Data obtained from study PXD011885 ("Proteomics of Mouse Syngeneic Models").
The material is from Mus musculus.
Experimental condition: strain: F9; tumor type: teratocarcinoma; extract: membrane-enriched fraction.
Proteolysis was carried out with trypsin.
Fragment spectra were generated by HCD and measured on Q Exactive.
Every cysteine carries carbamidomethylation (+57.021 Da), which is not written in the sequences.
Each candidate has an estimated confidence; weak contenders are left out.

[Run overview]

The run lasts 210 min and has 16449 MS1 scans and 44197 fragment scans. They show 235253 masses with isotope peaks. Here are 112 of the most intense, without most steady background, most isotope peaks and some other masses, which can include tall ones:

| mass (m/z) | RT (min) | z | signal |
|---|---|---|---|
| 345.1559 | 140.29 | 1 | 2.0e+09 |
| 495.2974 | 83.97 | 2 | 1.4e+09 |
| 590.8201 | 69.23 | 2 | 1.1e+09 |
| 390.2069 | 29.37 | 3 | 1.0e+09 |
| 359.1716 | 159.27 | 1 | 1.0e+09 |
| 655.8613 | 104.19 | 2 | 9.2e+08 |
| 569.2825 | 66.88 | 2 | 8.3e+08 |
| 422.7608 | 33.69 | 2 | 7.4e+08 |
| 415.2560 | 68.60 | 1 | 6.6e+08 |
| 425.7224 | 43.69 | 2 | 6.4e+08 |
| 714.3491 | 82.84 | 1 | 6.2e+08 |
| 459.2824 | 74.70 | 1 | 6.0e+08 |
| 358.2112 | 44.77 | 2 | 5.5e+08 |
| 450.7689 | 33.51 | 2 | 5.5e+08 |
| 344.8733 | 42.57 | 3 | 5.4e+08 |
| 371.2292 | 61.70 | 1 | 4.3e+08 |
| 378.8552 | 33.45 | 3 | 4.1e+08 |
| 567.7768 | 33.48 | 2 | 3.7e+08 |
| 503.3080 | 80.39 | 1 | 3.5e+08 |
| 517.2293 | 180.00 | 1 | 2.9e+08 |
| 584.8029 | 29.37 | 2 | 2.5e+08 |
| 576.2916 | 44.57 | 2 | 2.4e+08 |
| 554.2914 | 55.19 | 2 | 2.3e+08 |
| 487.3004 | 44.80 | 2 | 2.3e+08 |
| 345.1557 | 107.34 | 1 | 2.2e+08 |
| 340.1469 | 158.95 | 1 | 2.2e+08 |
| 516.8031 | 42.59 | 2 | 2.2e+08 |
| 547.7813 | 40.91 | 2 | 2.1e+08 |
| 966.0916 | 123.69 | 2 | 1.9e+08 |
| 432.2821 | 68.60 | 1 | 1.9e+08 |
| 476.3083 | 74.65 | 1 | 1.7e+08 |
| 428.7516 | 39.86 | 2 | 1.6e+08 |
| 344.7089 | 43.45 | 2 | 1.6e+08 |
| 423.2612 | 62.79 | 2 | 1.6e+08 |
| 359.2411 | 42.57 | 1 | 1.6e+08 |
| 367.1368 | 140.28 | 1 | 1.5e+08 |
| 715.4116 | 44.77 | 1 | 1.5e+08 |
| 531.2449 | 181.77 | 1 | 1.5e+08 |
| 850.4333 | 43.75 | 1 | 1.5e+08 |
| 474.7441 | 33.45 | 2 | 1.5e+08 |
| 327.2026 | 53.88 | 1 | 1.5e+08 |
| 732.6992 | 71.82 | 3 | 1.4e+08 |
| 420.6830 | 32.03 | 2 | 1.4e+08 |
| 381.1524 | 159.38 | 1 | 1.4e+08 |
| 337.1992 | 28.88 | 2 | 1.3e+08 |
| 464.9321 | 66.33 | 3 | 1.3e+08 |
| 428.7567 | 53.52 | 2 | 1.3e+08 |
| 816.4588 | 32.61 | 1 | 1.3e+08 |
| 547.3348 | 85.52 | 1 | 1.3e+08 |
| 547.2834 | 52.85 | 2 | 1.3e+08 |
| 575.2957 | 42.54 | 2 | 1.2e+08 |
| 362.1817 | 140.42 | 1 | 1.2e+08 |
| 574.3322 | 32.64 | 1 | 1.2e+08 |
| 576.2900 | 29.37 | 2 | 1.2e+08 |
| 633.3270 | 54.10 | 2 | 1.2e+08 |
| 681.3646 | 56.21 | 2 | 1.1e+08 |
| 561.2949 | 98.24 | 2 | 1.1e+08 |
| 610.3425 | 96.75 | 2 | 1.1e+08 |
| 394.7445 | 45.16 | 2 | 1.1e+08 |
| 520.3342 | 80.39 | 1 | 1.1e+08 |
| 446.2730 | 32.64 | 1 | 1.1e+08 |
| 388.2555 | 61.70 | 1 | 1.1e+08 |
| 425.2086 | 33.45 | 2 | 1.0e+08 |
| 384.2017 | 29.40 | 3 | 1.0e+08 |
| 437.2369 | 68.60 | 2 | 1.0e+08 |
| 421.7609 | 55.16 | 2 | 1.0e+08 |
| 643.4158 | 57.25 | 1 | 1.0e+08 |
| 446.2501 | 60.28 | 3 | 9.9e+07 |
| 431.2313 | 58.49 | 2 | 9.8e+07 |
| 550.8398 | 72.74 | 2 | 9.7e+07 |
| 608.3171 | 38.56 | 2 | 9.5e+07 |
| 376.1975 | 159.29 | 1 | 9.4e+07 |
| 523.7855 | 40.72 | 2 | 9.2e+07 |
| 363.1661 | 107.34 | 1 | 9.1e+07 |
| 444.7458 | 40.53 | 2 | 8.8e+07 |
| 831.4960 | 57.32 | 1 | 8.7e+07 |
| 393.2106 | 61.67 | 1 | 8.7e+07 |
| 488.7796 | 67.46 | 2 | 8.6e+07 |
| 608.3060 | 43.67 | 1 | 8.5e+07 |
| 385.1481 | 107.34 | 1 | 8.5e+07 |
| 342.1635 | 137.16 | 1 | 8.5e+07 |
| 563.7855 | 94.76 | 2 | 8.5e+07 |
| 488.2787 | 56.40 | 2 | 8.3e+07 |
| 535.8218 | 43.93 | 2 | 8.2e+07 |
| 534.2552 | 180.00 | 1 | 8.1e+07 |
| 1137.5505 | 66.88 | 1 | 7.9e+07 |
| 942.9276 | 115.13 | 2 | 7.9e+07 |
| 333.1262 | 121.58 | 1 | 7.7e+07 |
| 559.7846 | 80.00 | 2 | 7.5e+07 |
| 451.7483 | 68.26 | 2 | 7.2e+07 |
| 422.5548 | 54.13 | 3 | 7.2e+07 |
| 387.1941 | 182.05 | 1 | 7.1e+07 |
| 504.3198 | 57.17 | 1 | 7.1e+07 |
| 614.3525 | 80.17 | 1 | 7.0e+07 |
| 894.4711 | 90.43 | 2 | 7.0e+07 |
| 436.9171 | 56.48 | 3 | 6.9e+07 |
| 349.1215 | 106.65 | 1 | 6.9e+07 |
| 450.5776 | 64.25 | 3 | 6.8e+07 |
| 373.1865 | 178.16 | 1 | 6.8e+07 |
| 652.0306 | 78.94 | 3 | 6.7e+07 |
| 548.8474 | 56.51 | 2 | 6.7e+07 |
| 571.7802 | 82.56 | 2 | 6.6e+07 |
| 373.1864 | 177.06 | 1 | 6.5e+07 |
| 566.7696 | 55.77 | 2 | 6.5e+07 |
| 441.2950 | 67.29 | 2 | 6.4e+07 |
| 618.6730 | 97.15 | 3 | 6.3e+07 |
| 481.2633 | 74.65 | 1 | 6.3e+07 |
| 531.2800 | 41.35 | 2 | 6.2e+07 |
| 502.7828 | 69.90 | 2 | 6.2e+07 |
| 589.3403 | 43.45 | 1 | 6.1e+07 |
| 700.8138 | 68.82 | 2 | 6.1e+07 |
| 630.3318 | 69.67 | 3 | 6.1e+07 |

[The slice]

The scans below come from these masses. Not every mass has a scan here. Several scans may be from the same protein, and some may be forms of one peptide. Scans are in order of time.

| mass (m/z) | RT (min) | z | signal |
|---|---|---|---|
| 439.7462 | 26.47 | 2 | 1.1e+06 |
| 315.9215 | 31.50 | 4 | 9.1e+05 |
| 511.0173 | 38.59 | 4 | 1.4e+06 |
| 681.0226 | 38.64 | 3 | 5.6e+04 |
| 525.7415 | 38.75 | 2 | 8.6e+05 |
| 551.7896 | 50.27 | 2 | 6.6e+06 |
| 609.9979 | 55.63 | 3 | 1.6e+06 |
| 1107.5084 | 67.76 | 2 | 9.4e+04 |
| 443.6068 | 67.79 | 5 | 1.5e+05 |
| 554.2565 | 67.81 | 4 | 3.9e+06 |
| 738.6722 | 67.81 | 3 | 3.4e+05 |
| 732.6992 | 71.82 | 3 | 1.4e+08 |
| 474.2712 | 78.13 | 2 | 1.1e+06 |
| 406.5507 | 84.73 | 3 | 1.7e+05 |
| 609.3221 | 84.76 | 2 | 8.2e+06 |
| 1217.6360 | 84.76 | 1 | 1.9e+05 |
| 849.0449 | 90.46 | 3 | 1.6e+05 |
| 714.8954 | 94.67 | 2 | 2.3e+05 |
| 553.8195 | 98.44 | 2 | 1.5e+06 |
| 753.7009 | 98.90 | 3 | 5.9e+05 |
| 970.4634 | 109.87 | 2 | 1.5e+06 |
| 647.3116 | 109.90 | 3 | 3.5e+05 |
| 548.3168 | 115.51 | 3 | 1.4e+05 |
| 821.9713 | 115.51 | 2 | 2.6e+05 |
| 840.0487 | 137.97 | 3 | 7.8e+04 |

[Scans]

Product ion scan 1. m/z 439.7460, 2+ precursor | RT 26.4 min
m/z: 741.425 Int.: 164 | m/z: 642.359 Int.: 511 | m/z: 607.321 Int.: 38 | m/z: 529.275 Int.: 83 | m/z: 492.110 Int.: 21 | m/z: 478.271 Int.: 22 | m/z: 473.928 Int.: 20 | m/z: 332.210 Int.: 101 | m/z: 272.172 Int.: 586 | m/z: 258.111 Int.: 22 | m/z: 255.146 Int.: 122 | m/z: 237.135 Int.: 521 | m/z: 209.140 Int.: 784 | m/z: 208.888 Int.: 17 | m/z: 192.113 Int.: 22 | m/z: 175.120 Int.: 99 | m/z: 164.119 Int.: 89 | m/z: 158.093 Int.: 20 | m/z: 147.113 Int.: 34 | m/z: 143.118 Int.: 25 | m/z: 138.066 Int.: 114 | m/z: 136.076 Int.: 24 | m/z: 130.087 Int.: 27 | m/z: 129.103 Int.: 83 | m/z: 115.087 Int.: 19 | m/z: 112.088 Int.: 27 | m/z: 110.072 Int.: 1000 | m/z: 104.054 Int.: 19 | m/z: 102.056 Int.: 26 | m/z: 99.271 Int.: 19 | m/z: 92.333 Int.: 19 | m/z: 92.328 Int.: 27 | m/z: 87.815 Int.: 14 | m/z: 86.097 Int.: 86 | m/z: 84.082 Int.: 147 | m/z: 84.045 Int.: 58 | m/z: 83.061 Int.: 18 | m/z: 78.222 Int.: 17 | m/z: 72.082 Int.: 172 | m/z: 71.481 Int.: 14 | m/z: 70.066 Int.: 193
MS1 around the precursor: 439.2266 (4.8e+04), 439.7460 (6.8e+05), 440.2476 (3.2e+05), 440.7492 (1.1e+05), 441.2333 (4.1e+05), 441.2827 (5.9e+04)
Ion assignments:
P immonium: 70.07
V immonium: 72.08
E-H2O immonium: 84.05
L/I immonium: 86.10
E immonium: 102.06
H immonium: 110.07
R-NH3 immonium: 112.09
y1-NH3: 158.09
y1: 175.12
a2: 209.14
b2: 237.14
y2-NH3: 255.15
int. QE: 258.11
y2: 272.17
b3-H2O: 332.21
y4: 529.28
b5: 607.32
y5: 642.36
y6: 741.43
Best hit: HVIQEPR (99%)
Source protein: Dolichyldiphosphatase 1 (Dolpp1, Q9JMF7)

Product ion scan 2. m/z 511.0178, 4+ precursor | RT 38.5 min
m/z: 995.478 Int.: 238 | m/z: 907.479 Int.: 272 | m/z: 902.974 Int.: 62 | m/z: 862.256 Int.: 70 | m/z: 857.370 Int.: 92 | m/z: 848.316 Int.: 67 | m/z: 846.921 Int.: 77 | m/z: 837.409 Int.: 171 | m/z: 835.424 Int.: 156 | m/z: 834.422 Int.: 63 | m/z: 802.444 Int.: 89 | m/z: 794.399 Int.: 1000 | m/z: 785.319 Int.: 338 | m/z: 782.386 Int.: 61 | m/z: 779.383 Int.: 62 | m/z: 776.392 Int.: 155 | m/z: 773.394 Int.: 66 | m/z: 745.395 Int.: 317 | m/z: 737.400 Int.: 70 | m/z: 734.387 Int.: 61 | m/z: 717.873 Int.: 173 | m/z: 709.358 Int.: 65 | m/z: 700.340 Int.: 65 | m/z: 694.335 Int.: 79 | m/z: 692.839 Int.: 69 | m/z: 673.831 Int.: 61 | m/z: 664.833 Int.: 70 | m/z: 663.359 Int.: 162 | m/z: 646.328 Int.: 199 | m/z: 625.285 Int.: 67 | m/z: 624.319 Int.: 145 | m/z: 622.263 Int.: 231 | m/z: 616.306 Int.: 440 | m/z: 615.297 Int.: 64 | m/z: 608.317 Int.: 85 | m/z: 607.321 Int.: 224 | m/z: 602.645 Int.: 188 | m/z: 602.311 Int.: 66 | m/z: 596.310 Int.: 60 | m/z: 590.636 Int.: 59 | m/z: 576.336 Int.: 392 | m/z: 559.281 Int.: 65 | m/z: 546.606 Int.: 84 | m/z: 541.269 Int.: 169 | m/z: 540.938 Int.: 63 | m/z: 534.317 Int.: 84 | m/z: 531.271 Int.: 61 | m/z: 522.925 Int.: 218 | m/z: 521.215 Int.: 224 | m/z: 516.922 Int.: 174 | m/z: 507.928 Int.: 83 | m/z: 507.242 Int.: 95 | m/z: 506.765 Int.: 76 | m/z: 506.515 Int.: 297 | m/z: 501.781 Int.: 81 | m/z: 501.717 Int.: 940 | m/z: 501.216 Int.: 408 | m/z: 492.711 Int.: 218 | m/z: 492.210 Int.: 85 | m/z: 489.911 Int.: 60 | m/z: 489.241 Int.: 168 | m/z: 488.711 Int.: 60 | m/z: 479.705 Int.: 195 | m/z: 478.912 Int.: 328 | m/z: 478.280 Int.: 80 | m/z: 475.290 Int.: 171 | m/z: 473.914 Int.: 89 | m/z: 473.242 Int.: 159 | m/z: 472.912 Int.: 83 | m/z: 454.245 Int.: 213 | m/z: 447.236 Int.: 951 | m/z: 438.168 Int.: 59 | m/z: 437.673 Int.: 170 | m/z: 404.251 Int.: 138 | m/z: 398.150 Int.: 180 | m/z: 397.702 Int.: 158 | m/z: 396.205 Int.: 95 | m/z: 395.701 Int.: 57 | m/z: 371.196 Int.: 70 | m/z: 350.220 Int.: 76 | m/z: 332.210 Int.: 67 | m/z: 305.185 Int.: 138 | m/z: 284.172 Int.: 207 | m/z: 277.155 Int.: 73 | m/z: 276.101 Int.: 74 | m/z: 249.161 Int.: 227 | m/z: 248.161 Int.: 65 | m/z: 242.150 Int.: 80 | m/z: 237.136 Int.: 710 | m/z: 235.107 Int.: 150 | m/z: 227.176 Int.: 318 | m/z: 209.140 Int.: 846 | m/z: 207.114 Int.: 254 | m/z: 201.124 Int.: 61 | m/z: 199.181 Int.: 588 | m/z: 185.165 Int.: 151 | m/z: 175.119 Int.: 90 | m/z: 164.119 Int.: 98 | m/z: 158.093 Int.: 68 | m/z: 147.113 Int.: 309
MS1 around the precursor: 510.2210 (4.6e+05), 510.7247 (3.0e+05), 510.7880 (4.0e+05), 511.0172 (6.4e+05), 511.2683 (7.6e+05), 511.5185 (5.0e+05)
Ion assignments:
y1: 147.11
a2: 209.14
b2: 237.14
y2: 248.16
y3: 305.19
b3-H2O: 332.21
b3: 350.22
int. IQE: 371.20
y4: 404.25
y5: 475.29
b4: 478.28
y14^3+: 478.91
b13^3+: 489.24
parent-H2O^4+: 506.52
parent-NH3^4+: 506.77
b14^3+: 522.93
b15^3+: 546.61
b9^2+: 559.28
y6: 576.34
y17^3+: 602.31
b5: 607.32
b11^2+: 616.31
int. PRPCGG: 625.29
b12^2+: 664.83
y14-NH3^2+: 709.36
y14^2+: 717.87
y15-H2O^2+: 773.39
y15^2+: 782.39
y16-H2O^2+: 837.41
Best hit: HVIQEPRPCGGPHTAVGTK (99%)
Source protein: Dolichyldiphosphatase 1 (Dolpp1, Q9JMF7)

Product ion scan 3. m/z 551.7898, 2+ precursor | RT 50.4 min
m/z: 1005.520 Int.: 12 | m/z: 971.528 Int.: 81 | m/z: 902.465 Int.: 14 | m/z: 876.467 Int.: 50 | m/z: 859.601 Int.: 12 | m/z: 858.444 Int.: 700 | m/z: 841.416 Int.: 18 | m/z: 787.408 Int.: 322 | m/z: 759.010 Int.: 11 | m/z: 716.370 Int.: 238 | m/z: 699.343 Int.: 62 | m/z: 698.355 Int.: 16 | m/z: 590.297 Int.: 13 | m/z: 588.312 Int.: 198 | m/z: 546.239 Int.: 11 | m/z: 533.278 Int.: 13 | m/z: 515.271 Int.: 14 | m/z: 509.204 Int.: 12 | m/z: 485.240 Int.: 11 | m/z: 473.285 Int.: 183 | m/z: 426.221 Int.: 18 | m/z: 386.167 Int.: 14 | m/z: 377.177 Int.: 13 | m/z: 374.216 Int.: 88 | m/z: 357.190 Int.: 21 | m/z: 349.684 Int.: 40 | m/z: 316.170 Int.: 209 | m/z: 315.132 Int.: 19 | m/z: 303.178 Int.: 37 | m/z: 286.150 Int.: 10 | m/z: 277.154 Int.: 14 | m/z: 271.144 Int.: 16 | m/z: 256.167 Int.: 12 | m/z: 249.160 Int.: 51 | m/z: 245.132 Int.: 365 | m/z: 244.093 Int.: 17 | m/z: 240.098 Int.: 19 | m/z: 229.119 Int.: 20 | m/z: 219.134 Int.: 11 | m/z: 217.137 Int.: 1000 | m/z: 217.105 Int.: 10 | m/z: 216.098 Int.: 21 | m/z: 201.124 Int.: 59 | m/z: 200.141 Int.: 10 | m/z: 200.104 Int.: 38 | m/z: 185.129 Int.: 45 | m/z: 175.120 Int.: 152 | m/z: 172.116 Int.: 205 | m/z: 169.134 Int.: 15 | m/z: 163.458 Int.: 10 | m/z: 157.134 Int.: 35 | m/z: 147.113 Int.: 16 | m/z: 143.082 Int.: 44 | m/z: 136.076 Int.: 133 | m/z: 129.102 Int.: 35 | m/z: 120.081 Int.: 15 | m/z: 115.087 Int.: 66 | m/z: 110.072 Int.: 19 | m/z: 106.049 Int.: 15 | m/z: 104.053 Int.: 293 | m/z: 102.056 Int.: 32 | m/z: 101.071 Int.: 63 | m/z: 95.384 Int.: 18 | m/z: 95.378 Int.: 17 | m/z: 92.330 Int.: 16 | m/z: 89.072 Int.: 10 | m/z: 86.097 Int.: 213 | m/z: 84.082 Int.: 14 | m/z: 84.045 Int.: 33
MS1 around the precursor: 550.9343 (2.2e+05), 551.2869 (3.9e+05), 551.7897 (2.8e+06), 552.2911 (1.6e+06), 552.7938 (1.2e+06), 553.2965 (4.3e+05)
Ion assignments:
Q-NH3 immonium: 84.05
L/I immonium: 86.10
Q immonium: 101.07
M immonium: 104.05
int. AA-CO: 115.09
int. AA: 143.08
int. LA-CO: 157.13
y1: 175.12
int. LA: 185.13
int. AQ: 200.10
int. QD-CO: 216.10
a2: 217.14
int. QD: 244.09
b2: 245.13
int. LAA: 256.17
y2-NH3: 286.15
y2: 303.18
int. AQD: 315.13
b3: 316.17
y6-H2O^2+: 349.68
y3-NH3: 357.19
y3: 374.22
int. AAQD: 386.17
y4: 473.29
b5: 515.27
y5: 588.31
y6-H2O: 698.36
y6-NH3: 699.34
y6: 716.37
y7: 787.41
y8-NH3: 841.42
y8: 858.44
y9: 971.53
Best hit: MLAAQDVAQR (99%)
Source protein: Small ribosomal subunit protein uS11 (Rps14, P62264)

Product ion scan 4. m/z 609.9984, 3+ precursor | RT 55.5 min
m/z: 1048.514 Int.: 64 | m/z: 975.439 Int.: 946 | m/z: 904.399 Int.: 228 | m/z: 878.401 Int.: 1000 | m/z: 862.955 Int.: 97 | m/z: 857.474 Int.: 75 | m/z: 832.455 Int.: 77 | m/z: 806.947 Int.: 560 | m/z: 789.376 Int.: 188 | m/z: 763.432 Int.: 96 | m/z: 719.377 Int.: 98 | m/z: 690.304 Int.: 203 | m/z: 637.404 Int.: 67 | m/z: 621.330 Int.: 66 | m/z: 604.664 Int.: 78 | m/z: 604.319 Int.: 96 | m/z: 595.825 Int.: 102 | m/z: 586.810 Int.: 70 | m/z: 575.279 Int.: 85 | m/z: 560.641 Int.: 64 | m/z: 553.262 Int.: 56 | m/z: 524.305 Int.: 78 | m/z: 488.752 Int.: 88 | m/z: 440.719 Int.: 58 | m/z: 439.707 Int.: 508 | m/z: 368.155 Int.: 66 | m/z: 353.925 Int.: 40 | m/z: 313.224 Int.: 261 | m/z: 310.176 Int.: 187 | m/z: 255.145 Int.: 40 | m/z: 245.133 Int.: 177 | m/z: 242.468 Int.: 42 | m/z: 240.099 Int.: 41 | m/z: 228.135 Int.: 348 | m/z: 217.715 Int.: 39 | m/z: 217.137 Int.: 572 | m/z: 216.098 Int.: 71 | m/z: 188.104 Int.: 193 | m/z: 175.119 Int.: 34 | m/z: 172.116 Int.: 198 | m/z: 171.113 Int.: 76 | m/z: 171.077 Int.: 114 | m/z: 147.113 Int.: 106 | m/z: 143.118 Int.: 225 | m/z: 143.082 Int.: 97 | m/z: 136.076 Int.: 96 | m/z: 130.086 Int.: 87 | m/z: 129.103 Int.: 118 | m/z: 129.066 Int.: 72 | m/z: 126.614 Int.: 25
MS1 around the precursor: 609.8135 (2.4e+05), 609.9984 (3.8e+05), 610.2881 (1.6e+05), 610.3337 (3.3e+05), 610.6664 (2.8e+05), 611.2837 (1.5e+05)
Ion assignments:
y1-H2O: 129.10
y1-NH3: 130.09
Y immonium: 136.08
y1: 147.11
a2: 188.10
b2: 216.10
y2: 310.18
y4: 524.31
parent-NH3^3+: 604.32
y13^2+: 763.43
y14^2+: 806.95
y15^2+: 857.47
Best hit: NTSSNRPLSPHLTIYK (90%)
Source protein: Succinate dehydrogenase cytochrome b560 subunit, mitochondrial (Sdhc, Q9CZB0)

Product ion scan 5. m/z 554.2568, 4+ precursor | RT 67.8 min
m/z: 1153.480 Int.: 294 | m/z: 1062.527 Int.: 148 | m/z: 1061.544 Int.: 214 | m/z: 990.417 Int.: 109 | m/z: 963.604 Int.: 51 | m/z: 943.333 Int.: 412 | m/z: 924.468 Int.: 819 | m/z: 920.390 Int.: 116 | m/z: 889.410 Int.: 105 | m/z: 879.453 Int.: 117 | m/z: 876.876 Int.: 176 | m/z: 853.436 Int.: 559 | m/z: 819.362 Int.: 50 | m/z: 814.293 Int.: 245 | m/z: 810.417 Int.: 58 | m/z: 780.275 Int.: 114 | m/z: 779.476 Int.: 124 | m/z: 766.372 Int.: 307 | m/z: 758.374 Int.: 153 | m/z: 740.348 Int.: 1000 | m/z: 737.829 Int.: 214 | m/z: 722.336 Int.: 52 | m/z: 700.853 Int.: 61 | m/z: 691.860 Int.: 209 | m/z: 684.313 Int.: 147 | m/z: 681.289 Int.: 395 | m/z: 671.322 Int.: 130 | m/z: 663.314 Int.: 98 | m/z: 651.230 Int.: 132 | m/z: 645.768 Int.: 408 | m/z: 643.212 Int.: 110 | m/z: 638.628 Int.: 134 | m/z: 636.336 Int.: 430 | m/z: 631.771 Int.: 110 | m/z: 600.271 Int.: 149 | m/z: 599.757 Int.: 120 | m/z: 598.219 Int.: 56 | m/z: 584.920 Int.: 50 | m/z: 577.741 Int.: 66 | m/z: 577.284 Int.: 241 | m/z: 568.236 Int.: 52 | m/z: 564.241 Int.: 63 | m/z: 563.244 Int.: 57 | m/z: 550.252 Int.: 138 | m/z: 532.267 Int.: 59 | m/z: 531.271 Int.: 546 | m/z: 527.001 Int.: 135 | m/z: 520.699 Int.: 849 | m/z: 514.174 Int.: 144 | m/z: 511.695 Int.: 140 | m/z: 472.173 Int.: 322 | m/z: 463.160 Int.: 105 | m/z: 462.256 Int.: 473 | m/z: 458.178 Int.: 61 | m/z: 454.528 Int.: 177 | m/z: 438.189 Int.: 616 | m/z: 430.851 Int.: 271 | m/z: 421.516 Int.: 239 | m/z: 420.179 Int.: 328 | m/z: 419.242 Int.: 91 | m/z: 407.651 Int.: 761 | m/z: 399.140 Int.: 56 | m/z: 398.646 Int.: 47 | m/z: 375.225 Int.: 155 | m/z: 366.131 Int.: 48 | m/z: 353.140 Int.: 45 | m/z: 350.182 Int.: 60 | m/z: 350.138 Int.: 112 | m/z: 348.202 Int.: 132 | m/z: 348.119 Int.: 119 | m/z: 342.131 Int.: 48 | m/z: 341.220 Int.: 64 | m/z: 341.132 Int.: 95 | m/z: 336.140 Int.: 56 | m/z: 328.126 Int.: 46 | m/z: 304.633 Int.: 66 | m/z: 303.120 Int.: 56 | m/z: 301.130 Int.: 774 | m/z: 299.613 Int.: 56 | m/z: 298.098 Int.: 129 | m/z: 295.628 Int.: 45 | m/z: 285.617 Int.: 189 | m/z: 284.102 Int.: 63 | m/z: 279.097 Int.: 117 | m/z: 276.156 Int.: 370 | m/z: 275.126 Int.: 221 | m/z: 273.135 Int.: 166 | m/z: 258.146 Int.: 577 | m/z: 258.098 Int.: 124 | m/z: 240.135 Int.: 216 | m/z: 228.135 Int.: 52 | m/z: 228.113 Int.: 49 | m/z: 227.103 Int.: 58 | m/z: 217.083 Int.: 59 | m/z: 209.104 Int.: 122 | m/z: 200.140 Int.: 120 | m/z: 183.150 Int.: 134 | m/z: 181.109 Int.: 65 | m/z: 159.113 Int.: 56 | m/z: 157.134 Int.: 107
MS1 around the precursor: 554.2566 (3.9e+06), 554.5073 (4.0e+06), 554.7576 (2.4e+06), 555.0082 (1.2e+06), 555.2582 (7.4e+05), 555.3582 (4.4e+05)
Ion assignments:
int. HA-CO: 181.11
int. HA: 209.10
int. TD: 217.08
int. EP: 227.10
y2-H2O: 258.15
a2: 273.14
int. HH: 275.13
y2: 276.16
int. YD: 279.10
int. HC: 298.10
b4^2+: 299.61
b2: 301.13
b5-H2O^2+: 341.13
int. DEP: 342.13
int. YDS-H2O: 348.12
int. PLH: 348.20
b5^2+: 350.14
int. YDS: 366.13
y3: 375.23
b6-H2O^2+: 398.65
b6^2+: 407.65
int. PLHA: 419.24
b3-H2O: 420.18
b10^3+: 430.85
b3: 438.19
b11^3+: 454.53
y4: 462.26
b7^2+: 472.17
b8-H2O^2+: 511.70
int. HCTD: 514.17
b8^2+: 520.70
y9^2+: 531.27
b9-H2O^2+: 568.24
y5: 577.28
b14^3+: 584.92
b4: 598.22
y11^2+: 636.34
y16^3+: 638.63
b10^2+: 645.77
b11^2+: 681.29
y17^3+: 684.31
y12^2+: 700.85
y6-H2O: 722.34
b12^2+: 737.83
y6: 740.35
y13^2+: 758.37
b6: 814.29
b13^2+: 819.36
y7: 853.44
b14^2+: 876.88
b15^2+: 920.39
y8: 924.47
b7: 943.33
b9: 1153.48
Best hit: YHHCTDEPLHAIYDSVEK (99%)
Source protein: Asparagine synthetase [glutamine-hydrolyzing] (Asns, Q61024)

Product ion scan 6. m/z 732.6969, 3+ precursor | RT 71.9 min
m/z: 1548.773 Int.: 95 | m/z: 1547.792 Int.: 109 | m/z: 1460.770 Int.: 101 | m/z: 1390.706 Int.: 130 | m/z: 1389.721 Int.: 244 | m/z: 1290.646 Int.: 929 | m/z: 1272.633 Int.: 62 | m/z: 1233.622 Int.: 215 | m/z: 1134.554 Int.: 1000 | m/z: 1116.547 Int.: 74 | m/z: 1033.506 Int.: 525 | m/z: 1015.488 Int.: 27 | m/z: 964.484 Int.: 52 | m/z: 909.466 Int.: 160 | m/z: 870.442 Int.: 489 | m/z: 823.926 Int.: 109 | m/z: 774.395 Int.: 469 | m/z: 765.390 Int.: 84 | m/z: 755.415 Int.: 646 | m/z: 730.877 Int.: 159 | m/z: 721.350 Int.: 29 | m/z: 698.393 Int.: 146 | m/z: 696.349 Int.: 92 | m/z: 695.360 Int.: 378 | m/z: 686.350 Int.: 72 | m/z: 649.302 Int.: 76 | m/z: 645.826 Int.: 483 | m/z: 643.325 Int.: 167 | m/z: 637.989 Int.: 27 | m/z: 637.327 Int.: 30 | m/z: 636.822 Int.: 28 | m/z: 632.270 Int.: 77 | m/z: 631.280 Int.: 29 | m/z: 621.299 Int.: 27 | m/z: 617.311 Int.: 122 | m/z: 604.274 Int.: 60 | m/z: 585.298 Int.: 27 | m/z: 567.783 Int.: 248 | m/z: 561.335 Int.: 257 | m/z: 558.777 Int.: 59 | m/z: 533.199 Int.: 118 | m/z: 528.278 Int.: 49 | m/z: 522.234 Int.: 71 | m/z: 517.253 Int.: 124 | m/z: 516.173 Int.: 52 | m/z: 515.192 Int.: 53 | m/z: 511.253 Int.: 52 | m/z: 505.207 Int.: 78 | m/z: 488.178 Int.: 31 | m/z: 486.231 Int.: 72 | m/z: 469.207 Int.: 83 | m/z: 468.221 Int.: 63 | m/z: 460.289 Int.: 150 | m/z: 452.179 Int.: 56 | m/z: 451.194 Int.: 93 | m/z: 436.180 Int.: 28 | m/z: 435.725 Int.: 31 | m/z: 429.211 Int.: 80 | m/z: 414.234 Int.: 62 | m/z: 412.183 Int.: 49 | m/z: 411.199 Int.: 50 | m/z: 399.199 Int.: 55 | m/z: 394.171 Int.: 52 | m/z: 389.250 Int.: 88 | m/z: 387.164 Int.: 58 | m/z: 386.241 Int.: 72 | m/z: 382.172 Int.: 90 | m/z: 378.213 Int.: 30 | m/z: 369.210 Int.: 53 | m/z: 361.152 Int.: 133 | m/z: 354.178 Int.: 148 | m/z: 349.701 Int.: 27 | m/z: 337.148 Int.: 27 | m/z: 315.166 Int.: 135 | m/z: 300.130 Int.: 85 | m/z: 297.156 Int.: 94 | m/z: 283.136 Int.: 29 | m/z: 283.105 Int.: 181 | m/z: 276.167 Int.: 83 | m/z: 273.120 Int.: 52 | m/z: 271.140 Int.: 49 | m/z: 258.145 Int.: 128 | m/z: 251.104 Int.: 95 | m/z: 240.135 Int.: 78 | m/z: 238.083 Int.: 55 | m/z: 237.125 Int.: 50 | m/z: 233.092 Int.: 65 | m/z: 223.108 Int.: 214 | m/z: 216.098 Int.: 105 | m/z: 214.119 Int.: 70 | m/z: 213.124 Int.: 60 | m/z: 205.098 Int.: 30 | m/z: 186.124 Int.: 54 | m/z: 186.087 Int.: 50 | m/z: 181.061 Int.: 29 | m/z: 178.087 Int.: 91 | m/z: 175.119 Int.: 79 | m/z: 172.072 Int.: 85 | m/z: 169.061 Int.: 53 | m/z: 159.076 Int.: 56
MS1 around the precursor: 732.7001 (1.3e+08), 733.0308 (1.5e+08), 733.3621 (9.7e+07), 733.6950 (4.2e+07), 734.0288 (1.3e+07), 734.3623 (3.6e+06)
Ion assignments:
y1: 175.12
b3: 271.14
b12^2+: 617.31
b13-H2O^2+: 686.35
b13^2+: 695.36
b14^2+: 730.88
b15^2+: 823.93
b12: 1233.62
b13: 1389.72
b14: 1460.77
Best hit: QAALRSTGHSHSRAWCSQR (60%); or other (40%)
Source protein: Uncharacterized protein (Ciita, Q3TR57), if the peptide is right

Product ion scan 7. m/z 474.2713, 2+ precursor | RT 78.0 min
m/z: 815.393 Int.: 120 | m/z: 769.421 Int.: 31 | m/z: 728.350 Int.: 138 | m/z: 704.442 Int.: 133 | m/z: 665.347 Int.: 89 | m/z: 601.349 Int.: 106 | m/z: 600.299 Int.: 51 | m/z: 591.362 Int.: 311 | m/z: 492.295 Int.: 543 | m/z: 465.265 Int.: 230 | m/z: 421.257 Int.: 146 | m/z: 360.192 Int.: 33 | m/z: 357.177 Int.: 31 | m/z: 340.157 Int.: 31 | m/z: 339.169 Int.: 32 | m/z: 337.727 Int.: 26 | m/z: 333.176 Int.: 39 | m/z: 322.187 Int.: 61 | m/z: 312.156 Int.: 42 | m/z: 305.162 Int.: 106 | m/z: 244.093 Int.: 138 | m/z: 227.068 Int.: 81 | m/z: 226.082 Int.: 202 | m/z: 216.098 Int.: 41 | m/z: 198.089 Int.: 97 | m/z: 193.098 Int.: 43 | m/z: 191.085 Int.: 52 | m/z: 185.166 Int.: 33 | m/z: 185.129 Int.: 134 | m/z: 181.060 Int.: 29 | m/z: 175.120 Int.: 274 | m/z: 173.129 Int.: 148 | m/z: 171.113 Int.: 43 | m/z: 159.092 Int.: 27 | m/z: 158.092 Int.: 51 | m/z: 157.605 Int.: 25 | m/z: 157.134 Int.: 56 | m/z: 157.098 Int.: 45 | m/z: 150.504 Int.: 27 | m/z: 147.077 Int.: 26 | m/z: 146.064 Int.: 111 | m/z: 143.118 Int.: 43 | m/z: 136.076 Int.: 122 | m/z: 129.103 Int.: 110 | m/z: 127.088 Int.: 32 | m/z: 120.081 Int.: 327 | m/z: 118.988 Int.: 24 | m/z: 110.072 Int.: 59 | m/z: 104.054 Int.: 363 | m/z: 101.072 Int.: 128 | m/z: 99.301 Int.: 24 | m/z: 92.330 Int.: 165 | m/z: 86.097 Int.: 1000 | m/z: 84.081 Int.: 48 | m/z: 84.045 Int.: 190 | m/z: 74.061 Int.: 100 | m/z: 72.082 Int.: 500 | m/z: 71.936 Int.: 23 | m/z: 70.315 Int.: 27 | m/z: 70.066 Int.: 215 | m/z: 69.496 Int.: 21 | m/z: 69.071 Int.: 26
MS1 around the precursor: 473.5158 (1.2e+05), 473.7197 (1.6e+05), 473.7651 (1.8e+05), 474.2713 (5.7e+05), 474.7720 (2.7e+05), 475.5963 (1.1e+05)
Ion assignments:
V immonium: 72.08
Q-NH3 immonium: 84.05
L/I immonium: 86.10
a1: 101.07
F immonium: 120.08
int. VA-CO: 143.12
y1-NH3: 158.09
int. VA: 171.11
y1: 175.12
a2: 216.10
b2-H2O: 226.08
b2-NH3: 227.07
b2: 244.09
y2-NH3: 305.16
y2: 322.19
b3-H2O: 339.17
b3: 357.18
y3: 421.26
parent-H2O^2+: 465.27
y4: 492.30
y5: 591.36
y6: 704.44
Best hit: QDIVAVFR (99%)
Source protein: Large ribosomal subunit protein uL10m (Mrpl10, Q3TBW2)

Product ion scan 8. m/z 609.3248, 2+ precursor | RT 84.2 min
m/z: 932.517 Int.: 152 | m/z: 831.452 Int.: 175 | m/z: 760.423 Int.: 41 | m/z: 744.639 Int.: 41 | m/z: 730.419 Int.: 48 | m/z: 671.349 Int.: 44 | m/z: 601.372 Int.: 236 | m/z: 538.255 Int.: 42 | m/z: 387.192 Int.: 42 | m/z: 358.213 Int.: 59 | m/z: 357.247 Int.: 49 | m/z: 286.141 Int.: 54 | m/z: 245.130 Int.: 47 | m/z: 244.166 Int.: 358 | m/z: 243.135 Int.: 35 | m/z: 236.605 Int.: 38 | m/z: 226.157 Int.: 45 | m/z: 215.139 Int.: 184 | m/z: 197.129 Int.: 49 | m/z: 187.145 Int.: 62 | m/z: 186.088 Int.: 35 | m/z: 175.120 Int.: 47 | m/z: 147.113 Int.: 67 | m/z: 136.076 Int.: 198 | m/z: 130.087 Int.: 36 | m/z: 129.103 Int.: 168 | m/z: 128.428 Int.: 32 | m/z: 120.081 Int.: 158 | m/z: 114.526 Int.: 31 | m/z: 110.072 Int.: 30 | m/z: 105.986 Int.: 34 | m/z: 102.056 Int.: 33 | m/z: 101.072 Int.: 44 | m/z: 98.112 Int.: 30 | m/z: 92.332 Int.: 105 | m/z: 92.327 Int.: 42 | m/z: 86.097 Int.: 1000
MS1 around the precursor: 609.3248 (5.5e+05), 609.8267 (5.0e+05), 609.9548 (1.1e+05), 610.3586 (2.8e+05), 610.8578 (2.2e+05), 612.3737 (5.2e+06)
Ion assignments:
L/I immonium: 86.10
E immonium: 102.06
F immonium: 120.08
y1-H2O: 129.10
y1-NH3: 130.09
y1: 147.11
int. LT-CO: 187.15
int. LT-H2O: 197.13
int. LT: 215.14
y2-H2O: 226.16
y2: 244.17
int. PF: 245.13
b3: 286.14
y3: 357.25
int. PFL: 358.21
b4: 387.19
y5: 601.37
y6: 730.42
y7: 831.45
y8: 932.52
Best hit: GDLTTEPFLPK (99%)
Source protein: UDP-galactose translocator (Slc35a2, Q9R0M8)

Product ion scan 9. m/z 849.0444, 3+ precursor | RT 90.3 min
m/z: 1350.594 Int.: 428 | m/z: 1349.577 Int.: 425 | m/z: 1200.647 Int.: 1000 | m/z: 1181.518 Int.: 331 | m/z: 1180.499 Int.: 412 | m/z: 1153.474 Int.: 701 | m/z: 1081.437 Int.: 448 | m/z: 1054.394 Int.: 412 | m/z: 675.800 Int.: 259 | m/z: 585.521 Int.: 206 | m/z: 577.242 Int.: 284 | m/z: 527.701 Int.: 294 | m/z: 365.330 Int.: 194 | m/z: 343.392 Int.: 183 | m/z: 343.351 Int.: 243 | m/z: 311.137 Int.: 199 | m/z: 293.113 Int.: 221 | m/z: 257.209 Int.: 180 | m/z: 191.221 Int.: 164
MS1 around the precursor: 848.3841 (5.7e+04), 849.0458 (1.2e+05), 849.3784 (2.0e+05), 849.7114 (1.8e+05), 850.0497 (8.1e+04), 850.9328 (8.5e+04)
Ion assignments:
b8^2+: 527.70
b9^2+: 577.24
b8: 1054.39
y10: 1081.44
b9: 1153.47
y11: 1180.50
Best hit: HDCTFTYEVIVVDDGSEDQTSK (60%); or other (40%)
Source protein: Dolichyl-phosphate beta-glucosyltransferase (Alg5, Q9DB25), if the peptide is right

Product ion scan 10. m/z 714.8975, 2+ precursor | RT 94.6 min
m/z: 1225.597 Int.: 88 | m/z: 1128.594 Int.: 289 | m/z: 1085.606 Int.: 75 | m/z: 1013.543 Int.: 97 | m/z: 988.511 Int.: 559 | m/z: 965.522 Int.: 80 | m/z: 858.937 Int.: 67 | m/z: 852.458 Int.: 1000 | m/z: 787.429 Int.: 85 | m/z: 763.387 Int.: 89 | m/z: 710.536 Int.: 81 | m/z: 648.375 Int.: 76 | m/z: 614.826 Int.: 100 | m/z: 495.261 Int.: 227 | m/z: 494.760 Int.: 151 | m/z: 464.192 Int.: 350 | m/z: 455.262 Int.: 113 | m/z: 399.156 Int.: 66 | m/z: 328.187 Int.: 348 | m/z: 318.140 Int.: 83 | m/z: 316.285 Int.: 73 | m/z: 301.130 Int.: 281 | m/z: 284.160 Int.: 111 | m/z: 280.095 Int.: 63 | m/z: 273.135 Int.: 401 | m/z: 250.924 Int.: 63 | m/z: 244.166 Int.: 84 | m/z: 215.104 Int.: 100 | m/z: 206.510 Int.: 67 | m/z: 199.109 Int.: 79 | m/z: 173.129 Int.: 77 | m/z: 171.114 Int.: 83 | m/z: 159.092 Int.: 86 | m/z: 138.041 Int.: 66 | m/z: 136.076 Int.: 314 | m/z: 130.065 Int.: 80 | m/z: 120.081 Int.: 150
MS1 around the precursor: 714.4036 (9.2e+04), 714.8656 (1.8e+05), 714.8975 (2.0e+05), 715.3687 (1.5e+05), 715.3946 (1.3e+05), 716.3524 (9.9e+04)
Ion assignments:
Y immonium: 136.08
b2: 215.10
b3: 328.19
y9^2+: 494.76
y6: 648.38
y7: 763.39
b8: 852.46
y9: 988.51
Best hit: VDLLPQDAPGYLK (90%)
Source protein: Nitric oxide-associated protein 1 (Noa1, Q9JJG9)

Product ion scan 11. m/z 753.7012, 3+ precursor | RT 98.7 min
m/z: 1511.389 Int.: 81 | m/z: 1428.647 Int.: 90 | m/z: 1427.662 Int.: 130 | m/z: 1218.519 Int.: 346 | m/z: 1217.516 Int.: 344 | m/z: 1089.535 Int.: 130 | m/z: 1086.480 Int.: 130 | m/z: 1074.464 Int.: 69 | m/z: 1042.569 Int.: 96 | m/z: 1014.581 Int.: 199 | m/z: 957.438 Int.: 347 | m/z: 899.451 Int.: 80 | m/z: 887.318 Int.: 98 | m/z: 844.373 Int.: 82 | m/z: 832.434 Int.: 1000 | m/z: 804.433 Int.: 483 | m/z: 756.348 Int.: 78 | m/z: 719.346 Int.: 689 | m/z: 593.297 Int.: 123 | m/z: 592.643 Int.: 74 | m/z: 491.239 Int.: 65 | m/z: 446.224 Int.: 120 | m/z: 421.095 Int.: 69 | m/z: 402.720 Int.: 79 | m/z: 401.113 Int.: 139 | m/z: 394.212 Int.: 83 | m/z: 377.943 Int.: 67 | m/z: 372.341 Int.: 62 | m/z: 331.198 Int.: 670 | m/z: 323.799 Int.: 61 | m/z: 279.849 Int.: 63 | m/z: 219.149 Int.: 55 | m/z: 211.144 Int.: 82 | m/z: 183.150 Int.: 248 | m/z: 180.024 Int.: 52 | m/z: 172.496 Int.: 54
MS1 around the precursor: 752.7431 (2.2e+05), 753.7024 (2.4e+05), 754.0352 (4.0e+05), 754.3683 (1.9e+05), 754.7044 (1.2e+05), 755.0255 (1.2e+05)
Ion assignments:
int. LP-CO: 183.15
int. LP: 211.14
y3: 331.20
y4: 446.22
y5: 593.30
b6: 719.35
y6: 756.35
a7: 804.43
b7: 832.43
y8: 957.44
a9: 1014.58
b9: 1042.57
y9: 1086.48
y10: 1217.52
y10 iso1: 1218.52
y12: 1427.66
Best hit: YREVNGLPIMESNYFDPSK (99%)
Source protein: NADH dehydrogenase [ubiquinone] 1 beta subcomplex subunit 11, mitochondrial (Ndufb11, O09111)

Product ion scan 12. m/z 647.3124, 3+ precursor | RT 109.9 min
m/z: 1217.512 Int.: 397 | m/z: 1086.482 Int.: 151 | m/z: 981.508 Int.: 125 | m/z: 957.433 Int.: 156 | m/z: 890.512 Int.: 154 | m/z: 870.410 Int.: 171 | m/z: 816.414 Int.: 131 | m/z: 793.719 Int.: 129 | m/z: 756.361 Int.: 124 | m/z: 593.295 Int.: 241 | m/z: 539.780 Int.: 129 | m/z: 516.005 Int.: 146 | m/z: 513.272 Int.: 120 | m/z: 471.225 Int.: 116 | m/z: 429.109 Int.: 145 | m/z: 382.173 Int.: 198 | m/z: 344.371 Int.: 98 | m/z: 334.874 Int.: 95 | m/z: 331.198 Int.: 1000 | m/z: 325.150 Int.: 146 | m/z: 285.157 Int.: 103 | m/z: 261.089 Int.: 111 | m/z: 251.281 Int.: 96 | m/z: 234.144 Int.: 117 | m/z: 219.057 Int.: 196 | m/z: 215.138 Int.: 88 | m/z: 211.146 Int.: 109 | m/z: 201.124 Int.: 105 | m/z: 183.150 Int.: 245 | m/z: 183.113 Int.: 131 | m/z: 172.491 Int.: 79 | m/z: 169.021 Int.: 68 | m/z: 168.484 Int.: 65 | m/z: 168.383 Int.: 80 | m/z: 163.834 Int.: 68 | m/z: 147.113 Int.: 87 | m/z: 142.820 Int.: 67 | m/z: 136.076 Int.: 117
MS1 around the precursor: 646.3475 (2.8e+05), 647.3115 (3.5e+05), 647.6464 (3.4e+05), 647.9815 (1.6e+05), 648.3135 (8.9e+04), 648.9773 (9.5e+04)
Relative to scan 11, the neutral mass is about 319.17 Da lighter. The peaks in common include scan 11's y3, y5, y6, y8, y9 and y10. Shifted by that mass: that scan's b7 to 513.27 (b5 here).
Ion assignments:
Y immonium: 136.08
y1: 147.11
int. LP-CO: 183.15
a2: 201.12
int. LP: 211.15
y2: 234.14
int. NGL: 285.16
b3-H2O: 325.15
y3: 331.20
b4-H2O: 382.17
int. PIME: 471.23
b5: 513.27
y5: 593.30
y6: 756.36
y7: 870.41
y8: 957.43
y9: 1086.48
y10: 1217.51
Best hit: EVNGLPIMESNYFDPSK (99%)
Source protein: NADH dehydrogenase [ubiquinone] 1 beta subcomplex subunit 11, mitochondrial (Ndufb11, O09111)

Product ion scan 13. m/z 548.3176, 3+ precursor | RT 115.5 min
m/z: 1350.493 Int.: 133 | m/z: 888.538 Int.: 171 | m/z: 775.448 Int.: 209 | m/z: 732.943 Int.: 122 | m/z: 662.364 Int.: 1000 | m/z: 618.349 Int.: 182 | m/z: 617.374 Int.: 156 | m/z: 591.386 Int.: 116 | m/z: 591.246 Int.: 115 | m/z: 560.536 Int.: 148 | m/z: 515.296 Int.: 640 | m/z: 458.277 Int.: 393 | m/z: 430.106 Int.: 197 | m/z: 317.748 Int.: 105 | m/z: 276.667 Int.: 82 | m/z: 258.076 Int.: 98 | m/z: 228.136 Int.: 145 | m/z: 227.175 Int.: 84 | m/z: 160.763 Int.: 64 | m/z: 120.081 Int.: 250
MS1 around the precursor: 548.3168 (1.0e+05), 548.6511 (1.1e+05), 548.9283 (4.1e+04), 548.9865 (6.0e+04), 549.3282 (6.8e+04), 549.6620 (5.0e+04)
Ion assignments:
F immonium: 120.08
int. LL: 227.18
b3: 228.14
y4: 458.28
y5: 515.30
y6: 662.36
y7: 775.45
y8: 888.54
Best hit: GGLLTNAQLLFGPSVR (90%)
Source protein: Small ribosomal subunit protein uS2m (Mrps2, Q924T2)

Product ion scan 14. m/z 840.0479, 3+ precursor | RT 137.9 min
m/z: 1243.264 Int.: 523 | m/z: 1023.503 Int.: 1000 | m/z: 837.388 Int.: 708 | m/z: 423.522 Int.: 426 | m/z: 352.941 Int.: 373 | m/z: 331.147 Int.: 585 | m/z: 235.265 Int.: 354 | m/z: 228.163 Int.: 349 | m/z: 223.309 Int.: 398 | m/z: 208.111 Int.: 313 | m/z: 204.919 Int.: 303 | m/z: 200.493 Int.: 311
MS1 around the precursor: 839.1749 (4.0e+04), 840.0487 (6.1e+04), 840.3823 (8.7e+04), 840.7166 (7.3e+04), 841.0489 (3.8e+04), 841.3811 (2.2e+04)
Ion assignments:
b3: 331.15
y7: 837.39
y9: 1023.50
Best hit: CGIWALFGSDDCLSVQCLSAMK (60%); or other (40%)
Source protein: Asparagine synthetase [glutamine-hydrolyzing] (Asns, Q61024), if the peptide is right

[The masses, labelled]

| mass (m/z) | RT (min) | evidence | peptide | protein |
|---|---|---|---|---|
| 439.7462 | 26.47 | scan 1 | HVIQEPR | Dolpp1 |
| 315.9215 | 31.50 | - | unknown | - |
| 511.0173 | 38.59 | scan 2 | HVIQEPRPCGGPHTAVGTK | Dolpp1 |
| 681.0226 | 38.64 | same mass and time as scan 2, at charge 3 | HVIQEPRPCGGPHTAVGTK | Dolpp1 |
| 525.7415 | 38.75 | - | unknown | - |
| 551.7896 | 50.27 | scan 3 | MLAAQDVAQR | Rps14 |
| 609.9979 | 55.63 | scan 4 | NTSSNRPLSPHLTIYK | Sdhc |
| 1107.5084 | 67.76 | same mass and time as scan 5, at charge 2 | YHHCTDEPLHAIYDSVEK | Asns |
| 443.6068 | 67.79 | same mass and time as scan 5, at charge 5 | YHHCTDEPLHAIYDSVEK | Asns |
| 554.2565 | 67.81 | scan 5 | YHHCTDEPLHAIYDSVEK | Asns |
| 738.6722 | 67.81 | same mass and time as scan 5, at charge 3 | YHHCTDEPLHAIYDSVEK | Asns |
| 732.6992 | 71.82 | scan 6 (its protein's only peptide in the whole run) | QAALRSTGHSHSRAWCSQR (uncertain) | Ciita, if the peptide is right (rests on one peptide) |
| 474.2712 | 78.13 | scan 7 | QDIVAVFR | Mrpl10 |
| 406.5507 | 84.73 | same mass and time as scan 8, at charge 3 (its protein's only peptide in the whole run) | GDLTTEPFLPK | Slc35a2 (rests on one peptide) |
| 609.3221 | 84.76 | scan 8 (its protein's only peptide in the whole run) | GDLTTEPFLPK | Slc35a2 (rests on one peptide) |
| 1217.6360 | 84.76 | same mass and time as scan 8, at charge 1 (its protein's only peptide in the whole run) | GDLTTEPFLPK | Slc35a2 (rests on one peptide) |
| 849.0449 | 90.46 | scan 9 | HDCTFTYEVIVVDDGSEDQTSK (uncertain) | Alg5, if the peptide is right |
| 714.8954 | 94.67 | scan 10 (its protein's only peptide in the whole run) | VDLLPQDAPGYLK | Noa1 (rests on one peptide) |
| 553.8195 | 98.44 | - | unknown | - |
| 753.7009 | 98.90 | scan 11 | YREVNGLPIMESNYFDPSK | Ndufb11 |
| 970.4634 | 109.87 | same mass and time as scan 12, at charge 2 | EVNGLPIMESNYFDPSK | Ndufb11 |
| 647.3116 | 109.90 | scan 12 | EVNGLPIMESNYFDPSK | Ndufb11 |
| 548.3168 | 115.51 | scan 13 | GGLLTNAQLLFGPSVR | Mrps2 |
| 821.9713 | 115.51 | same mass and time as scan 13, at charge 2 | GGLLTNAQLLFGPSVR | Mrps2 |
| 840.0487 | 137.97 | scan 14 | CGIWALFGSDDCLSVQCLSAMK (uncertain) | Asns, if the peptide is right |

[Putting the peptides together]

- Scans 1 and 2: 2 peptides of Dolichyldiphosphatase 1 (Dolpp1, Q9JMF7). These scans cover residues 78-96 of its 238 residues.
- Scans 11 and 12: 2 peptides of NADH dehydrogenase [ubiquinone] 1 beta subcomplex subunit 11, mitochondrial (Ndufb11, O09111). These scans cover residues 126-144 of its 151 residues.